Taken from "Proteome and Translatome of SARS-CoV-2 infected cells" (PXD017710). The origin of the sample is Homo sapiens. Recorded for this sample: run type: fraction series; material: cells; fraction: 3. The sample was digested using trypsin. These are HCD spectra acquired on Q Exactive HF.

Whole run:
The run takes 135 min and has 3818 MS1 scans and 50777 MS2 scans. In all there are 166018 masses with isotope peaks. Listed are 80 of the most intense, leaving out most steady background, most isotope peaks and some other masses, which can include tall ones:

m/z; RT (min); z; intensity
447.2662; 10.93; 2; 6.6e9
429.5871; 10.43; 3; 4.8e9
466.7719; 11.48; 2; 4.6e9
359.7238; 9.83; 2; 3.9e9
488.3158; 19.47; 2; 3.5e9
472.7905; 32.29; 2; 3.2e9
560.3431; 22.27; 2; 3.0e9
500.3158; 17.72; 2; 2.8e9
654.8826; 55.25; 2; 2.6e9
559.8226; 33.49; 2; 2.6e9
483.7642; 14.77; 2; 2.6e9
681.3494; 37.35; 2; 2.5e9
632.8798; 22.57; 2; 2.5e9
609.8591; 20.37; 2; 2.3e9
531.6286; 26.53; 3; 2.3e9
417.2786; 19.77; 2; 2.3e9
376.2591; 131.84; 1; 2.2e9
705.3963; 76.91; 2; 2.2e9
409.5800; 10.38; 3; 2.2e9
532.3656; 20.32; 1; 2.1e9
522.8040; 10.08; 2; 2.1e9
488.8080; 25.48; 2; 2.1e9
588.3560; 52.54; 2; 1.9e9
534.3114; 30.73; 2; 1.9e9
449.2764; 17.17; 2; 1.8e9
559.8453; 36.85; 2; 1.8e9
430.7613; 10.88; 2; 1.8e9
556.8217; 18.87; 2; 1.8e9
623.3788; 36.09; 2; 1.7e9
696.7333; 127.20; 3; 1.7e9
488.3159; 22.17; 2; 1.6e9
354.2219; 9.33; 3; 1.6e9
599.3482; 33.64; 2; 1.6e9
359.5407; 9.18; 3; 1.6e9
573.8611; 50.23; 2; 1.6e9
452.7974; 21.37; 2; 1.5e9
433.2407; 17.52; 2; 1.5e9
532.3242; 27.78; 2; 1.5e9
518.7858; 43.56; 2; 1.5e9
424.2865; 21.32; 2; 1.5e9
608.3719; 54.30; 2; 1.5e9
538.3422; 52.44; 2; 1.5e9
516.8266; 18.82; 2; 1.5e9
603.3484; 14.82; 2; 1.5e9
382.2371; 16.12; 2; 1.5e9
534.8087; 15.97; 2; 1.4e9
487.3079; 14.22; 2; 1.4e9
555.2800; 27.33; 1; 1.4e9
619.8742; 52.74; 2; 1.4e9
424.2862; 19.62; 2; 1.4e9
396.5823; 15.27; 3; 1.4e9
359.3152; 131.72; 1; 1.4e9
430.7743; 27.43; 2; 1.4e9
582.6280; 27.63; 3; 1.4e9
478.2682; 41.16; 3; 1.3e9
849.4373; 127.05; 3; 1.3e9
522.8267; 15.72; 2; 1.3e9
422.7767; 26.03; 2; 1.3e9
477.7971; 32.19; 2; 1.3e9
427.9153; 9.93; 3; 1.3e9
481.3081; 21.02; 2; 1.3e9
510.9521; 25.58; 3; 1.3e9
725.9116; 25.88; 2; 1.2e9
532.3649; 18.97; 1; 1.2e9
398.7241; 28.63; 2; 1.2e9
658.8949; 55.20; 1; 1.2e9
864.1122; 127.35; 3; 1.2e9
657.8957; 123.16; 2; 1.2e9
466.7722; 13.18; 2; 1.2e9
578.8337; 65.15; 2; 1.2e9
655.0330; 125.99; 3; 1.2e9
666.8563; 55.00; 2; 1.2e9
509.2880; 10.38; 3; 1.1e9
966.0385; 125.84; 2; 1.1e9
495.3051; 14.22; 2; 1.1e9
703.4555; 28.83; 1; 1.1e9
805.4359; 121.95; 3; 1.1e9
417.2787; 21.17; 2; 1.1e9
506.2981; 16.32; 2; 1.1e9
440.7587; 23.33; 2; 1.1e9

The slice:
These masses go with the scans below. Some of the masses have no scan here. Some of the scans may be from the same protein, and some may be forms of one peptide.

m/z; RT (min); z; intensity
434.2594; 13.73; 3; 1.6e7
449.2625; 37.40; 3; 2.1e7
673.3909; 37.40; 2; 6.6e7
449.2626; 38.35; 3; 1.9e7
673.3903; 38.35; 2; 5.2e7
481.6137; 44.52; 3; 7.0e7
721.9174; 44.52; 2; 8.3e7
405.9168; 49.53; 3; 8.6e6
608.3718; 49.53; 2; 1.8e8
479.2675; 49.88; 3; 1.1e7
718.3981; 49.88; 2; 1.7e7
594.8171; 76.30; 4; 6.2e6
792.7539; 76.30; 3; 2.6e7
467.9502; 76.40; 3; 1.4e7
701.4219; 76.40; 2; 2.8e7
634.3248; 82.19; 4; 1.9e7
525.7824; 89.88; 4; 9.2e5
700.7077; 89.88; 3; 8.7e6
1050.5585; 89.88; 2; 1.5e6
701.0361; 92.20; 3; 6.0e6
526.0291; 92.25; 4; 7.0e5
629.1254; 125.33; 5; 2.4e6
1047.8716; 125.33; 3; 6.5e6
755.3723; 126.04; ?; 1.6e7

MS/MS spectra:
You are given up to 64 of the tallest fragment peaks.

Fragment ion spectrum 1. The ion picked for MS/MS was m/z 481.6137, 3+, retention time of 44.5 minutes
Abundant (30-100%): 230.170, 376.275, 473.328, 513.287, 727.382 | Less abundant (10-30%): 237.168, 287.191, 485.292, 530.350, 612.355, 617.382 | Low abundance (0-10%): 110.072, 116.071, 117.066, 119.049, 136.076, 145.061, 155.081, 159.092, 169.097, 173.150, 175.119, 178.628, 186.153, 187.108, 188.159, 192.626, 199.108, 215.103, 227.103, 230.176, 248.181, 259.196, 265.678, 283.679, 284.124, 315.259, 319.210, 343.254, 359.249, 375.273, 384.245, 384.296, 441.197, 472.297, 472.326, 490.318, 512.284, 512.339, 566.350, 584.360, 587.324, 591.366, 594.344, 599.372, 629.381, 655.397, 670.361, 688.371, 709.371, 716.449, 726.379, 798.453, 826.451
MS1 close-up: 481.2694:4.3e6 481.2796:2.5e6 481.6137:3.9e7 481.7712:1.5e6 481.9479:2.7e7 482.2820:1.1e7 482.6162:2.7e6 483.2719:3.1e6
Putative peptide: (+229.16)-GPEVDVSGPK(+229.16) [99%]
Source protein: Neuroblast differentiation-associated protein AHNAK (AHNAK, Q09666)
Matched peaks:
- internal SG-CO, 117.066
- internal SG, 145.061
- internal GP, 155.081
- internal VS-H2O, 169.097
- internal VS, 187.108
- internal PE-CO, 199.108
- internal VD, 215.103
- internal PE, 227.103
- whole tag, 230.170
- y(2) 2+, 237.168
- a(1), 259.196
- y(3) 2+, 265.678
- b(1), 287.191
- y(1)-NH3, 359.249
- y(1), 376.275
- b(2), 384.245
- internal PEVD, 441.197
- y(2), 473.328
- a(3), 485.292
- y(3)-H2O, 512.339
- b(3), 513.287
- y(3), 530.350
- a(4), 584.360
- b(4)-H2O, 594.344
- y(4)-H2O, 599.372
- b(4), 612.355
- y(4), 617.382
- b(5)-H2O, 709.371
- y(5), 716.449
- b(5), 727.382
- a(6), 798.453
- b(6), 826.451

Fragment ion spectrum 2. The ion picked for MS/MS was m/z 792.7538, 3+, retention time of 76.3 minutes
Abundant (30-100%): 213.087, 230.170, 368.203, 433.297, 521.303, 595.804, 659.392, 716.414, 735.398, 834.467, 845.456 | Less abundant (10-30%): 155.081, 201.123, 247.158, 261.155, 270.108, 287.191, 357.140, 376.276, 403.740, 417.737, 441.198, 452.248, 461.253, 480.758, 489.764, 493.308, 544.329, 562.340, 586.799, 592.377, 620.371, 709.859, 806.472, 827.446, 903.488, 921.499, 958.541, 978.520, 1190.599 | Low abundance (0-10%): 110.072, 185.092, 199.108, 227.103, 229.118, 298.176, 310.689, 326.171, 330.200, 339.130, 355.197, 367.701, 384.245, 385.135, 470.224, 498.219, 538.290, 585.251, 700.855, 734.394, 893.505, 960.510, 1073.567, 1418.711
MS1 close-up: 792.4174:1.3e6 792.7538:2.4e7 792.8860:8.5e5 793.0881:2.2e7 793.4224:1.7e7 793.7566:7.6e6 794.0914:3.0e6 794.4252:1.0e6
Putative peptide: (+229.16)-GPHVDVSGPDIDIEGPEGK(+229.16) [99%]
Source protein: Neuroblast differentiation-associated protein AHNAK (AHNAK, Q09666)
Matched peaks:
- imm H, 110.072
- internal GP, 155.081
- internal PD-CO, 185.092
- internal PE-CO, 199.108
- internal DI-CO, 201.123
- internal PD, 213.087
- internal PE, 227.103
- internal DI, 229.118
- whole tag, 230.170
- b(3) 2+, 261.155
- internal GPD, 270.108
- b(1), 287.191
- b(4) 2+, 310.689
- internal PDI, 326.171
- y(4) 2+, 330.200
- internal SGPD, 357.140
- b(5) 2+, 368.203
- y(1), 376.276
- b(2), 384.245
- b(6) 2+, 417.737
- y(2), 433.297
- internal PDID, 441.198
- b(7)-H2O 2+, 452.248
- b(7) 2+, 461.253
- b(8)-H2O 2+, 480.758
- b(8) 2+, 489.764
- a(3), 493.308
- b(3), 521.303
- b(9) 2+, 538.290
- y(3)-H2O, 544.329
- y(3), 562.340
- b(10)-H2O 2+, 586.799
- a(4), 592.377
- b(10) 2+, 595.804
- b(4), 620.371
- y(4), 659.392
- b(12)-H2O 2+, 700.855
- b(12) 2+, 709.859
- y(5), 716.414
- b(5), 735.398
- a(6), 806.472
- y(6)-H2O, 827.446
- b(6), 834.467
- y(6), 845.456
- a(7), 893.505
- b(7)-H2O, 903.488
- b(7), 921.499
- y(7), 958.541
- b(8)-H2O, 960.510
- b(8), 978.520
- y(8), 1073.567
- b(10), 1190.599
- b(12), 1418.711

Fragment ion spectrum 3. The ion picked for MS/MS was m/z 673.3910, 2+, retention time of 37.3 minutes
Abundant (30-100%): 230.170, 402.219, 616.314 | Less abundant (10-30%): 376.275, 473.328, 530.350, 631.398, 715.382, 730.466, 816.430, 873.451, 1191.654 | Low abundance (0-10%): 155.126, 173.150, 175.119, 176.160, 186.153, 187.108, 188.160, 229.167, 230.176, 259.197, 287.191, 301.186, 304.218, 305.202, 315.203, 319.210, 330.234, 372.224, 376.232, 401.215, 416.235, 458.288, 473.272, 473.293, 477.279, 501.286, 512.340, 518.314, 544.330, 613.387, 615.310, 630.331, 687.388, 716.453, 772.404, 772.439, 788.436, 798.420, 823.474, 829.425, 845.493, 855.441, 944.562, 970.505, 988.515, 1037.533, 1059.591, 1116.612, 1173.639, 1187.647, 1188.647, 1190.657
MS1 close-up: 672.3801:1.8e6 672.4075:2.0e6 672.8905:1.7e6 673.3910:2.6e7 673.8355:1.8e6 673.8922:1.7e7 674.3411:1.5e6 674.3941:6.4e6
Putative peptide: (+229.16)-GDVDVTGPK(+229.16) [99%]
Source protein: Neuroblast differentiation-associated protein AHNAK (AHNAK, Q09666)
Matched peaks:
- whole tag, 230.170
- a(1), 259.197
- b(1), 287.191
- y(1), 376.275
- b(2), 402.219
- a(3), 473.293
- y(2), 473.328
- b(3), 501.286
- y(3)-H2O, 512.340
- y(3), 530.350
- y(4)-H2O, 613.387
- b(4), 616.314
- y(4), 631.398
- a(5), 687.388
- b(5), 715.382
- y(5), 730.466
- a(6), 788.436
- b(6)-H2O, 798.420
- b(6), 816.430
- y(6), 845.493
- b(7)-H2O, 855.441
- b(7), 873.451
- y(7), 944.562
- b(8), 970.505
- y(8), 1059.591

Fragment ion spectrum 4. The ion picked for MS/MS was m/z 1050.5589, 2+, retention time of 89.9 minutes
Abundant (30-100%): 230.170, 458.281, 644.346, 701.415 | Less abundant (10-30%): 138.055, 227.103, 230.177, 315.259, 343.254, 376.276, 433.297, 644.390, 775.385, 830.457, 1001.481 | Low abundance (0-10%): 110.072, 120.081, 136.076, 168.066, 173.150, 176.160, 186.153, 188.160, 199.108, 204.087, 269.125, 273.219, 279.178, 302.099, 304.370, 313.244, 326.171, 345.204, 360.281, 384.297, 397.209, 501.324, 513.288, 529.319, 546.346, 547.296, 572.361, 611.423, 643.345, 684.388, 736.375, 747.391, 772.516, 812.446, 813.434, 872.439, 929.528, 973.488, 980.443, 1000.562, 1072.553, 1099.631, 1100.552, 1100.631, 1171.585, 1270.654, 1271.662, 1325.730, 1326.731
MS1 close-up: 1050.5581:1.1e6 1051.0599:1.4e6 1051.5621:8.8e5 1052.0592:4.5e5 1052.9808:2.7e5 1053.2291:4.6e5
Putative peptide: (+229.16)-LDADMPEVAVEGPNGK(+229.16) [99%]
Source protein: Neuroblast differentiation-associated protein AHNAK (AHNAK, Q09666)
Matched peaks:
- internal PE-CO, 199.108
- internal PE, 227.103
- whole tag, 230.170
- internal GPN, 269.125
- internal DAD, 302.099
- a(1), 315.259
- internal PEV, 326.171
- b(1), 343.254
- y(1), 376.276
- internal PEVA, 397.209
- y(2), 433.297
- b(2), 458.281
- a(3), 501.324
- b(3), 529.319
- b(4), 644.346
- y(4), 644.390
- y(5)-NH3, 684.388
- y(5), 701.415
- a(5), 747.391
- b(5), 775.385
- y(6)-H2O, 812.446
- y(6)-NH3, 813.434
- y(6), 830.457
- b(6), 872.439
- y(7), 929.528
- a(7), 973.488
- y(8), 1000.562
- b(7), 1001.481
- a(8), 1072.553
- y(9), 1099.631
- b(8), 1100.552
- y(9) 13C, 1100.631
- b(9), 1171.585
- b(10), 1270.654
- b(10) 13C, 1271.662
- y(11), 1325.730
- y(11) 13C, 1326.731

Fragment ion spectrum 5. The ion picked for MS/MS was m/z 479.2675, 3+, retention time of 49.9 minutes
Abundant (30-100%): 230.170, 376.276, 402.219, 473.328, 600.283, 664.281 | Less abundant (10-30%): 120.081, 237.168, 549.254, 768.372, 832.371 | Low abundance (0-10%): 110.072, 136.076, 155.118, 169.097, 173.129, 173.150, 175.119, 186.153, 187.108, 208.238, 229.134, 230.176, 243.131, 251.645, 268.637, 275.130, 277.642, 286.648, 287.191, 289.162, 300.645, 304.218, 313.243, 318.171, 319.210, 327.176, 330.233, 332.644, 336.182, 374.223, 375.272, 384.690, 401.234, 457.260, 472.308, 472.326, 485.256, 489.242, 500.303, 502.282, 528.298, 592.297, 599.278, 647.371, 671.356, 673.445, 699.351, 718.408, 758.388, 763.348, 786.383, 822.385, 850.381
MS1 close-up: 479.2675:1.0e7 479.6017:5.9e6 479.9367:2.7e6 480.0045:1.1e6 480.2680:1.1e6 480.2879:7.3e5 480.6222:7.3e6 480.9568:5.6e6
Putative peptide: (+229.16)-GDM(+15.99)DVSLPK(+229.16) [99%]
Source protein: Neuroblast differentiation-associated protein AHNAK (AHNAK, Q09666)
Matched peaks:
- internal VS-H2O, 169.097
- internal VS, 187.108
- whole tag, 230.170
- y(2) 2+, 237.168
- b(1), 287.191
- a(2), 374.223
- y(1), 376.276
- b(2), 402.219
- y(2), 473.328
- b(3)-CH4SO, 485.256
- b(3), 549.254
- b(4)-CH4SO, 600.283
- b(4), 664.281
- y(4), 673.445
- b(5)-CH4SO, 699.351
- b(5), 763.348
- b(6)-CH4SO, 786.383
- a(6), 822.385
- b(6)-H2O, 832.371
- b(6), 850.381

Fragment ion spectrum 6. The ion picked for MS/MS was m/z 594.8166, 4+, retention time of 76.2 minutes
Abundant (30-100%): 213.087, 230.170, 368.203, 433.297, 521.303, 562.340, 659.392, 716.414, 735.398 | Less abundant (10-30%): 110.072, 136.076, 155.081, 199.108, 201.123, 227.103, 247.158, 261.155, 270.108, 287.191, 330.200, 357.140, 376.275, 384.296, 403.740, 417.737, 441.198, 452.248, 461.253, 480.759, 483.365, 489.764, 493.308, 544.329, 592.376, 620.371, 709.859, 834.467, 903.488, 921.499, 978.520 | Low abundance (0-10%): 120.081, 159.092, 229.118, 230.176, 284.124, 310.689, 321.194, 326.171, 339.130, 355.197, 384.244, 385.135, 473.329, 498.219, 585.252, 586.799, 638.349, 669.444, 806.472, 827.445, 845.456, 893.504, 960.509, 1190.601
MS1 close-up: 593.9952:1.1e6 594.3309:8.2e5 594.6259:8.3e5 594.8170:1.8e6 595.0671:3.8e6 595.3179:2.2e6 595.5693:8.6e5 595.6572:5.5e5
The same neutral mass as scan 2, at another charge and at about the same time. Shared peaks include scan 2's b(12) 2+, y(1), y(2), y(3), y(4), y(4) 2+, y(5) and y(6).
Putative peptide: (+229.16)-GPHVDVSGPDIDIEGPEGK(+229.16) [99%]
Source protein: Neuroblast differentiation-associated protein AHNAK (AHNAK, Q09666)
Matched peaks:
- imm H, 110.072
- internal GP, 155.081
- internal PE-CO, 199.108
- internal DI-CO, 201.123
- internal PD, 213.087
- internal PE, 227.103
- internal DI, 229.118
- whole tag, 230.170
- b(3) 2+, 261.155
- internal GPD, 270.108
- internal EGP, 284.124
- b(1), 287.191
- b(4) 2+, 310.689
- y(4)-H2O 2+, 321.194
- internal PDI, 326.171
- y(4) 2+, 330.200
- internal SGPD, 357.140
- b(5) 2+, 368.203
- y(1), 376.275
- b(2), 384.244
- b(6) 2+, 417.737
- y(2), 433.297
- internal PDID, 441.198
- b(7)-H2O 2+, 452.248
- b(7) 2+, 461.253
- b(8)-H2O 2+, 480.759
- b(8) 2+, 489.764
- a(3), 493.308
- b(3), 521.303
- y(3)-H2O, 544.329
- y(3), 562.340
- b(10)-H2O 2+, 586.799
- a(4), 592.376
- b(4), 620.371
- y(4), 659.392
- b(12) 2+, 709.859
- y(5), 716.414
- b(5), 735.398
- a(6), 806.472
- y(6)-H2O, 827.445
- b(6), 834.467
- y(6), 845.456
- a(7), 893.504
- b(7)-H2O, 903.488
- b(7), 921.499
- b(8)-H2O, 960.509
- b(8), 978.520
- b(10), 1190.601

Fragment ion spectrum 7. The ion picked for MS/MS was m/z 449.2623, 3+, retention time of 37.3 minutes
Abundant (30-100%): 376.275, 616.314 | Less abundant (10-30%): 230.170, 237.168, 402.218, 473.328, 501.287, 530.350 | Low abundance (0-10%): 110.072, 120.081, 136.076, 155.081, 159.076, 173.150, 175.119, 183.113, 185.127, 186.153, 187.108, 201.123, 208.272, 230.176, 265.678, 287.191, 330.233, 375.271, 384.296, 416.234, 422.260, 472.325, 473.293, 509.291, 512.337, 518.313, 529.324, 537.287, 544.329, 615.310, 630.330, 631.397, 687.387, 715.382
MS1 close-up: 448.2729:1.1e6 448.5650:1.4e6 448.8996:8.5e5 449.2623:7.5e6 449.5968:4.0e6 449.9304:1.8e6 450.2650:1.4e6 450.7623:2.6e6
Same neutral mass as scan 3, at another charge and at about the same time. Recurring here: that scan's b(2), b(3), b(4), b(5), y(1), y(2), y(3) and y(4).
Putative peptide: (+229.16)-GDVDVTGPK(+229.16) [99%]
Source protein: Neuroblast differentiation-associated protein AHNAK (AHNAK, Q09666)
Matched peaks:
- internal GP, 155.081
- internal TG, 159.076
- internal VT-H2O, 183.113
- internal VT, 201.123
- whole tag, 230.170
- y(2) 2+, 237.168
- y(3) 2+, 265.678
- b(1), 287.191
- y(1), 376.275
- b(2), 402.218
- a(3), 473.293
- y(2), 473.328
- b(3), 501.287
- y(3)-H2O, 512.337
- y(3), 530.350
- b(4), 616.314
- y(4), 631.397
- a(5), 687.387
- b(5), 715.382

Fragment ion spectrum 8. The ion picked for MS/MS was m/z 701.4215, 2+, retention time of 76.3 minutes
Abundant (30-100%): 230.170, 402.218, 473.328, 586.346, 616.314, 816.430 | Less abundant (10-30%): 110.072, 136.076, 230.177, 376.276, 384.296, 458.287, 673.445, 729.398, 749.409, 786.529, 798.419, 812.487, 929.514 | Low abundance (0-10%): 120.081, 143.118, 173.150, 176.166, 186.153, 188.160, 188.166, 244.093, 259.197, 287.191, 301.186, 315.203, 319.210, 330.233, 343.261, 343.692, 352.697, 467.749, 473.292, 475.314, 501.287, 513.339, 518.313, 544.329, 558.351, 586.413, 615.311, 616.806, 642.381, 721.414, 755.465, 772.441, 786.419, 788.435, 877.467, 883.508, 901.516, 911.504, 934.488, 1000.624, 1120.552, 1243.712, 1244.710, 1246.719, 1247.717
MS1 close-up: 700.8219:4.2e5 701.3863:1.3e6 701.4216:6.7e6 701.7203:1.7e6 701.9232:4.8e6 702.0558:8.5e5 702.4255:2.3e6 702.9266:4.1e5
Putative peptide: (+229.16)-GDVDISLPK(+229.16) [99%]
Source protein: Neuroblast differentiation-associated protein AHNAK (AHNAK, Q09666)
Matched peaks:
- whole tag, 230.170
- a(1), 259.197
- b(1), 287.191
- y(1), 376.276
- b(2), 402.218
- a(3), 473.292
- y(2), 473.328
- b(3), 501.287
- y(3), 586.413
- b(4), 616.314
- y(4), 673.445
- b(5), 729.398
- y(5), 786.529
- a(6), 788.435
- b(6)-H2O, 798.419
- b(6), 816.430
- a(7), 901.516
- b(7)-H2O, 911.504
- b(7), 929.514
- y(7), 1000.624

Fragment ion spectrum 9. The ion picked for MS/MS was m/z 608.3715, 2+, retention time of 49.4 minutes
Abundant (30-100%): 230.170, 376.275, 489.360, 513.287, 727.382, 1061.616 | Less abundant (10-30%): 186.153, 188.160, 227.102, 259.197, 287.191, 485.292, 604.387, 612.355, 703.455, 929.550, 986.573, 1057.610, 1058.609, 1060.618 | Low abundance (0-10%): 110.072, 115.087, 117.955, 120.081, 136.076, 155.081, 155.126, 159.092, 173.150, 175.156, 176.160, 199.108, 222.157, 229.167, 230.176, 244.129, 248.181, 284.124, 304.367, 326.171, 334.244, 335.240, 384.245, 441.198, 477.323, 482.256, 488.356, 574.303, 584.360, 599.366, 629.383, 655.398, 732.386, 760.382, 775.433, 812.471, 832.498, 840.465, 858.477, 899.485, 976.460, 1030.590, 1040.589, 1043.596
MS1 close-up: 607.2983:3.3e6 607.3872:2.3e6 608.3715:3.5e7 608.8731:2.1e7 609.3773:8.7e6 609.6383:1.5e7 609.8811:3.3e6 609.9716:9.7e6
Putative peptide: (+229.16)-GPEVDIK(+229.16) [50%]; alternatively (+229.16)-GPEVDLK(+229.16) [50%]
Source protein: Neuroblast differentiation-associated protein AHNAK (AHNAK, Q09666)
Matched peaks, taking the likeliest candidate:
- internal PE-CO, 199.108
- internal PE, 227.102
- whole tag, 230.170
- a(1), 259.197
- b(1), 287.191
- internal PEV, 326.171
- y(1), 376.275
- b(2), 384.245
- internal PEVD, 441.198
- a(3), 485.292
- y(2), 489.360
- b(3), 513.287
- a(4), 584.360
- parent-H2O 2+, 599.366
- y(3), 604.387
- b(4), 612.355
- y(4), 703.455
- b(5), 727.382
- a(6), 812.471
- y(5), 832.498
- b(6), 840.465
- y(6), 929.550

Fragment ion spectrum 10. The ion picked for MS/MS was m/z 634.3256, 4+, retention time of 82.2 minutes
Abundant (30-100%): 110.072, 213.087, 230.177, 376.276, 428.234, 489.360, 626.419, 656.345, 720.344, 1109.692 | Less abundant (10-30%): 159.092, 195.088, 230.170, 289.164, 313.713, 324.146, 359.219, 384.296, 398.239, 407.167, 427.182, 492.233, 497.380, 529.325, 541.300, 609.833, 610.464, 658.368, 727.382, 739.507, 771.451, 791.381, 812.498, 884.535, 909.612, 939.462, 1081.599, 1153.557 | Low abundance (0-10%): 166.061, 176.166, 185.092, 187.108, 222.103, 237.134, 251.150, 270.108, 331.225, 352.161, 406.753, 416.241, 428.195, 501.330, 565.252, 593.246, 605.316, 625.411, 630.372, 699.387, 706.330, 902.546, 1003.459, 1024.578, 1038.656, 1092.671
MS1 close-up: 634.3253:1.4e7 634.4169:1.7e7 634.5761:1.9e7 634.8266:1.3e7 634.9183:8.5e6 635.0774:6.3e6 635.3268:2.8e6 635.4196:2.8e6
Putative peptide: (+229.16)-M(+15.99)DIDAPDVDVHGPDWHLK(+229.16) [99%]
Source protein: Neuroblast differentiation-associated protein AHNAK (AHNAK, Q09666)
Matched peaks:
- imm H, 110.072
- imm W, 159.092
- whole tag, 230.170
- internal GPD, 270.108
- y(3) 2+, 313.713
- internal DVH, 352.161
- y(1), 376.276
- y(4)-NH3 2+, 398.239
- y(4) 2+, 406.753
- internal HGPD, 407.167
- internal PDVD, 427.182
- b(2)-CH4SO, 428.234
- y(2), 489.360
- b(2), 492.233
- y(7) 2+, 541.300
- b(3), 605.316
- y(8) 2+, 609.833
- y(3), 626.419
- b(4)-CH4SO, 656.345
- b(4), 720.344
- b(5)-CH4SO, 727.382
- b(5), 791.381
- y(4), 812.498
- b(7)-CH4SO, 939.462
- b(7), 1003.459
- y(6), 1024.578
- y(7), 1081.599
- b(9)-CH4SO, 1153.557

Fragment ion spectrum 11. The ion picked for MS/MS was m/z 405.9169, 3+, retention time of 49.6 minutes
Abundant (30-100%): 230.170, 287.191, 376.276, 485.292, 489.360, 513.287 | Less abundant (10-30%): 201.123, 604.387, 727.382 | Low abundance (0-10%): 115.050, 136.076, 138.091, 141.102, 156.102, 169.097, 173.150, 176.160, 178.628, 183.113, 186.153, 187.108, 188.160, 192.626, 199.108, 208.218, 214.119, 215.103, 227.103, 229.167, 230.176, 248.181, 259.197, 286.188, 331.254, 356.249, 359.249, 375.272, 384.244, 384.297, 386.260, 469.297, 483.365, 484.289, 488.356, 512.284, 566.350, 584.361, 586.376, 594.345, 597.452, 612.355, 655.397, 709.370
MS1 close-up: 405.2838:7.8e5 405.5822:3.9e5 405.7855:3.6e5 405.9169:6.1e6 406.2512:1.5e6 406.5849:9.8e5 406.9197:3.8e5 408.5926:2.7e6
Putative peptide: (+229.16)-GPEVDIK(+229.16) [50%]; alternatively (+229.16)-GPEVDLK(+229.16) [50%]
Source protein: Neuroblast differentiation-associated protein AHNAK (AHNAK, Q09666)
Matched peaks, taking the likeliest candidate:
- internal VD-CO, 187.108
- internal PE-CO, 199.108
- internal VD, 215.103
- internal PE, 227.103
- whole tag, 230.170
- a(1), 259.197
- b(1), 287.191
- a(2), 356.249
- y(1)-NH3, 359.249
- y(1), 376.276
- b(2), 384.244
- a(3), 485.292
- y(2), 489.360
- b(3), 513.287
- a(4), 584.361
- y(3)-H2O, 586.376
- b(4)-H2O, 594.345
- y(3), 604.387
- b(4), 612.355
- b(5)-H2O, 709.370
- b(5), 727.382

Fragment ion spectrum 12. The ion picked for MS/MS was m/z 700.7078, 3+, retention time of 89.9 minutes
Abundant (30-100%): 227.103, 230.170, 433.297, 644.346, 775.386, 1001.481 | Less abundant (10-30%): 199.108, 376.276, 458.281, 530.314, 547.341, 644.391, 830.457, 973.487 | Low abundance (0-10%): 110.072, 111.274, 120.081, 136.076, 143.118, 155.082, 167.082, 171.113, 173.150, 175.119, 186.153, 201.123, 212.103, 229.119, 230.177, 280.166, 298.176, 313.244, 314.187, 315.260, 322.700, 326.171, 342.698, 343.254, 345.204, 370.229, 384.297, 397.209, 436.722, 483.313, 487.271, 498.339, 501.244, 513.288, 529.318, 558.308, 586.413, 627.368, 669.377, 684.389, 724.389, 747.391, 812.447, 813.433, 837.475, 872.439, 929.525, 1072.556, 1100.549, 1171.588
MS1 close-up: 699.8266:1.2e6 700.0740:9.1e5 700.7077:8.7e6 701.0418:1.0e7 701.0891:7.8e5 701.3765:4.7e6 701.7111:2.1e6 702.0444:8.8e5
The same neutral mass as scan 4, in a different charge state and at about the same time. The peaks in common include scan 4's b(7), b(8), b(9), y(1), y(2), y(4), y(6) and y(7).
Putative peptide: (+229.16)-LDADMPEVAVEGPNGK(+229.16) [99%]
Source protein: Neuroblast differentiation-associated protein AHNAK (AHNAK, Q09666)
Matched peaks:
- internal VA-CO, 143.118
- internal GP, 155.082
- internal VA, 171.113
- internal PE-CO, 199.108
- internal EV-CO, 201.123
- internal PN, 212.103
- internal PE, 227.103
- internal EV, 229.119
- whole tag, 230.170
- y(4)-NH3 2+, 314.187
- a(1), 315.260
- y(4) 2+, 322.700
- internal PEV, 326.171
- y(5)-NH3 2+, 342.698
- b(1), 343.254
- y(1), 376.276
- internal PEVA, 397.209
- y(2), 433.297
- b(2), 458.281
- b(3), 529.318
- y(3)-NH3, 530.314
- y(3), 547.341
- y(4)-NH3, 627.368
- b(4), 644.346
- y(4), 644.391
- y(5)-NH3, 684.389
- a(5), 747.391
- b(5), 775.386
- y(6)-H2O, 812.447
- y(6)-NH3, 813.433
- y(6), 830.457
- b(6), 872.439
- y(7), 929.525
- a(7), 973.487
- b(7), 1001.481
- a(8), 1072.556
- b(8), 1100.549
- b(9), 1171.588

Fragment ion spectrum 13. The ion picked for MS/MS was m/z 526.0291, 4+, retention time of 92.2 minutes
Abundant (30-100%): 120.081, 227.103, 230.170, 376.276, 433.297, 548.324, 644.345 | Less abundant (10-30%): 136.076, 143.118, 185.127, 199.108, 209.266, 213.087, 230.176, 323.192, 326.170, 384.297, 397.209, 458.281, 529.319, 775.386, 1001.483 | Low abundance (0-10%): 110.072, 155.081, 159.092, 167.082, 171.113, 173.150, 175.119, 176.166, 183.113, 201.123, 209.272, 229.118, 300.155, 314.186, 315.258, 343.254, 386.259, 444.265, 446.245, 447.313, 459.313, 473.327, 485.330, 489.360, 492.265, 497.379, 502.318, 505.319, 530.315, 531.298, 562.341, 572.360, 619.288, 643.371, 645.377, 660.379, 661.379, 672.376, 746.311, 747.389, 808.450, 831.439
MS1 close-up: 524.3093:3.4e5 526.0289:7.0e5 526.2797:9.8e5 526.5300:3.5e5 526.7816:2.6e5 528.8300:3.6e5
Relative to scan 4, the neutral mass is about 0.98 Da heavier. Shared peaks include that scan's b(1), b(2), b(3), b(4), b(5), b(7), y(1) and y(2). Moved by the same mass: scan 4's y(4) to 645.377, y(6) to 831.439.
Putative peptide: (+229.16)-LDADMPEVAVEGPN(+0.98)GK(+229.16) [99%]
Source protein: Neuroblast differentiation-associated protein AHNAK (AHNAK, Q09666)
Matched peaks:
- internal VA-CO, 143.118
- internal GP, 155.081
- internal VA, 171.113
- internal PE-CO, 199.108
- internal EV-CO, 201.123
- internal PN(+0.98), 213.087
- internal PE, 227.103
- internal EV, 229.118
- whole tag, 230.170
- internal EVA, 300.155
- a(1), 315.258
- y(4) 2+, 323.192
- internal PEV, 326.170
- b(1), 343.254
- y(1), 376.276
- internal PEVA, 397.209
- y(2), 433.297
- b(2), 458.281
- b(3), 529.319
- y(3)-H2O, 530.315
- y(3)-NH3, 531.298
- y(3), 548.324
- b(4), 644.345
- y(4), 645.377
- a(5), 747.389
- b(5), 775.386
- y(6), 831.439
- b(7), 1001.483

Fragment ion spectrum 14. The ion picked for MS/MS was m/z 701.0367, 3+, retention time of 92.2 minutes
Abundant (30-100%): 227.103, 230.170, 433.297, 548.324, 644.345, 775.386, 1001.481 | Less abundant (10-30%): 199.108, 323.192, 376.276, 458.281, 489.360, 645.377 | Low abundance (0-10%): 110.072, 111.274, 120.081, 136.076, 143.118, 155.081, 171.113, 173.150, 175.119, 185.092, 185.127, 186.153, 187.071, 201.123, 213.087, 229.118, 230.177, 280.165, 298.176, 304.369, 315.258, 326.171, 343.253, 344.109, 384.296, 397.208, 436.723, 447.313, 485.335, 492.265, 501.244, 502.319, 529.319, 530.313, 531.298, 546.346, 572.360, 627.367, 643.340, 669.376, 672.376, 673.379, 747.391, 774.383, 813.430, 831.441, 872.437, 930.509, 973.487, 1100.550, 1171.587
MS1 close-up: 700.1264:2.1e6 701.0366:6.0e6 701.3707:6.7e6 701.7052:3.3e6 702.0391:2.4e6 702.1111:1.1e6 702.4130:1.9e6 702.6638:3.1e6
The same neutral mass as scan 13, in a different charge state and at about the same time. Recurring here: scan 13's b(5), b(7), y(1), y(2), y(3), y(4), y(4) 2+ and y(6).
Putative peptide: (+229.16)-LDADMPEVAVEGPN(+0.98)GK(+229.16) [99%]
Source protein: Neuroblast differentiation-associated protein AHNAK (AHNAK, Q09666)
Matched peaks:
- internal VA-CO, 143.118
- internal GP, 155.081
- internal VA, 171.113
- internal PN(+0.98)-CO, 185.092
- internal DA, 187.071
- internal PE-CO, 199.108
- internal EV-CO, 201.123
- internal PN(+0.98), 213.087
- internal PE, 227.103
- internal EV, 229.118
- whole tag, 230.170
- a(1), 315.258
- y(4) 2+, 323.192
- internal PEV, 326.171
- b(1), 343.253
- y(1), 376.276
- internal PEVA, 397.208
- y(2), 433.297
- b(2), 458.281
- b(3), 529.319
- y(3)-H2O, 530.313
- y(3)-NH3, 531.298
- y(3), 548.324
- y(4)-H2O, 627.367
- b(4), 644.345
- y(4), 645.377
- a(5), 747.391
- b(5), 775.386
- y(6)-H2O, 813.430
- y(6), 831.441
- b(6), 872.437
- y(7), 930.509
- a(7), 973.487
- b(7), 1001.481
- b(8), 1100.550
- b(9), 1171.587

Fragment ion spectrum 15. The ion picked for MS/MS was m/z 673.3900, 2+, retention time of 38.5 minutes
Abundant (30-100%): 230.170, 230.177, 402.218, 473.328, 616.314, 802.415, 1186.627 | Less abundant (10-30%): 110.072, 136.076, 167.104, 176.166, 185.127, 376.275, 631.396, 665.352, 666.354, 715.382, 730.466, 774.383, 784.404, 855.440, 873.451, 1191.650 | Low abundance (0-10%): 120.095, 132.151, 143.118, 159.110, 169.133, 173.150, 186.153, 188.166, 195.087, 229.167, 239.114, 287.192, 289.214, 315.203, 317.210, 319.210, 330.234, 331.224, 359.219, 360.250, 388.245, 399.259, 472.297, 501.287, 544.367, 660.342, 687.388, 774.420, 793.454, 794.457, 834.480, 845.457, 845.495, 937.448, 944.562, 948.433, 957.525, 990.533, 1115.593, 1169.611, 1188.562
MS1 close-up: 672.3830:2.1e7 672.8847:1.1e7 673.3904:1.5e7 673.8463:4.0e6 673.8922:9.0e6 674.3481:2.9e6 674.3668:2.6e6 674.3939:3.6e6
Putative peptide: (+229.16)-GDVDVSAPK(+229.16) [99%]
Source protein: Neuroblast differentiation-associated protein AHNAK (AHNAK, Q09666)
Matched peaks:
- whole tag, 230.170
- b(1), 287.192
- y(1), 376.275
- b(2), 402.218
- y(2), 473.328
- b(3), 501.287
- y(3), 544.367
- b(4), 616.314
- y(4), 631.396
- a(5), 687.388
- b(5), 715.382
- y(5), 730.466
- a(6), 774.420
- b(6)-H2O, 784.404
- b(6), 802.415
- a(7), 845.457
- y(6), 845.495
- b(7)-H2O, 855.440
- b(7), 873.451
- y(7), 944.562

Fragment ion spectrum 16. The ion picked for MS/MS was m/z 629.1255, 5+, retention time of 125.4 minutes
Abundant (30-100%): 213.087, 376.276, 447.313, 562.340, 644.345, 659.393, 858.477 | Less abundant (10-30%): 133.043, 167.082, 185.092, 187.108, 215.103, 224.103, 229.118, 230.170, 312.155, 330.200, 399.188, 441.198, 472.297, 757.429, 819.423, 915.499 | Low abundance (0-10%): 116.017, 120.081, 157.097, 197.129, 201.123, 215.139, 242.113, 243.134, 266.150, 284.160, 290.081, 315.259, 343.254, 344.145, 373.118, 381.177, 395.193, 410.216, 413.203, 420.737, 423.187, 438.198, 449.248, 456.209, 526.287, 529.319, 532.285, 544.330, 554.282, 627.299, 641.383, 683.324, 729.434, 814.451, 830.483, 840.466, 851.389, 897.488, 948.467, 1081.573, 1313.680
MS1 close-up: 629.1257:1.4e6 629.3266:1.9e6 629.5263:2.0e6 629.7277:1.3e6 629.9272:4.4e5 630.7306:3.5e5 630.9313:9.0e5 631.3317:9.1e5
Putative peptide: (+229.16)-LEGDLTGPSVDVEVPDVELEC(+57.02)PDAK(+229.16) [99%]
Source protein: Neuroblast differentiation-associated protein AHNAK (AHNAK, Q09666)
Matched peaks:
- imm C(cam), 133.043
- internal PS-CO, 157.097
- internal PS-H2O, 167.082
- internal PS, 185.092
- internal SV, 187.108
- internal VP, 197.129
- internal DL-CO, 201.123
- internal PD, 213.087
- internal VD, 215.103
- internal LT, 215.139
- internal GPS-H2O, 224.103
- internal DL, 229.118
- whole tag, 230.170
- internal GPS, 242.113
- internal EL, 243.134
- internal PSV-H2O, 266.150
- internal PSV, 284.160
- internal EC(+57.02), 290.081
- internal VPD, 312.155
- a(1), 315.259
- y(4) 2+, 330.200
- b(1), 343.254
- internal DVE, 344.145
- internal C(+57.02)PD, 373.118
- y(1), 376.276
- internal PSVD, 399.188
- y(5) 2+, 410.216
- internal EVPD, 441.198
- y(2), 447.313
- b(2), 472.297
- b(3), 529.319
- y(3)-H2O, 544.330
- internal PDVEL, 554.282
- y(3), 562.340
- internal PSVDVE, 627.299
- y(4)-H2O, 641.383
- b(4), 644.345
- y(4), 659.393
- internal PDVELE, 683.324
- a(5), 729.434
- b(5), 757.429
- y(5), 819.423
- a(6), 830.483
- b(6)-H2O, 840.466
- b(6), 858.477
- b(7)-H2O, 897.488
- b(7), 915.499
- y(6), 948.467
- b(9)-H2O, 1081.573
- b(11), 1313.680

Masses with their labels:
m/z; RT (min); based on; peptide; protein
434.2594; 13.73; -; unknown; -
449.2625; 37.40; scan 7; (+229.16)-GDVDVTGPK(+229.16); AHNAK
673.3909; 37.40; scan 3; (+229.16)-GDVDVTGPK(+229.16); AHNAK
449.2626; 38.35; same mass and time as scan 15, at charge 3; (+229.16)-GDVDVSAPK(+229.16); AHNAK
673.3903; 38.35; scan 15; (+229.16)-GDVDVSAPK(+229.16); AHNAK
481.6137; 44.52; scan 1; (+229.16)-GPEVDVSGPK(+229.16); AHNAK
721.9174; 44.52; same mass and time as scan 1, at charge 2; (+229.16)-GPEVDVSGPK(+229.16); AHNAK
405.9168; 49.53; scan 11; (+229.16)-GPEVDIK(+229.16) (I or L uncertain); AHNAK
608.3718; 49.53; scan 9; (+229.16)-GPEVDIK(+229.16) (I or L uncertain); AHNAK
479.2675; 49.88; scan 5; (+229.16)-GDM(+15.99)DVSLPK(+229.16); AHNAK
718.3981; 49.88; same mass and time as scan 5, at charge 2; (+229.16)-GDM(+15.99)DVSLPK(+229.16); AHNAK
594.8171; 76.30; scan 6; (+229.16)-GPHVDVSGPDIDIEGPEGK(+229.16); AHNAK
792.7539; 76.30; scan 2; (+229.16)-GPHVDVSGPDIDIEGPEGK(+229.16); AHNAK
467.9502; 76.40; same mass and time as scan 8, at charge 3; (+229.16)-GDVDISLPK(+229.16); AHNAK
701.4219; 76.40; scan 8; (+229.16)-GDVDISLPK(+229.16); AHNAK
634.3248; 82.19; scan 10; (+229.16)-M(+15.99)DIDAPDVDVHGPDWHLK(+229.16); AHNAK
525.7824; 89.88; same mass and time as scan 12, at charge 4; (+229.16)-LDADMPEVAVEGPNGK(+229.16); AHNAK
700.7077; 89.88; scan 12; (+229.16)-LDADMPEVAVEGPNGK(+229.16); AHNAK
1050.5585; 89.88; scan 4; (+229.16)-LDADMPEVAVEGPNGK(+229.16); AHNAK
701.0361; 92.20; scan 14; (+229.16)-LDADMPEVAVEGPN(+0.98)GK(+229.16); AHNAK
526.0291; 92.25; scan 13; (+229.16)-LDADMPEVAVEGPN(+0.98)GK(+229.16); AHNAK
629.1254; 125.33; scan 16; (+229.16)-LEGDLTGPSVDVEVPDVELEC(+57.02)PDAK(+229.16); AHNAK
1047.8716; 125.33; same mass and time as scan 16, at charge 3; (+229.16)-LEGDLTGPSVDVEVPDVELEC(+57.02)PDAK(+229.16); AHNAK
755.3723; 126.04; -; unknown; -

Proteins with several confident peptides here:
- Scans 1, 2, 3, 4, 5, 6, 7, 8, 9, 10, 11, 12, 13, 14, 15 and 16: 10 peptides of Neuroblast differentiation-associated protein AHNAK (AHNAK, Q09666). These scans cover residues 2030-2047, 2142-2166, 2328-2336, 2353-2368, 2417-2435, 2610-2616, 2851-2859, 2979-2987, 3107-3115 and 3331-3340 of its 5890 residues.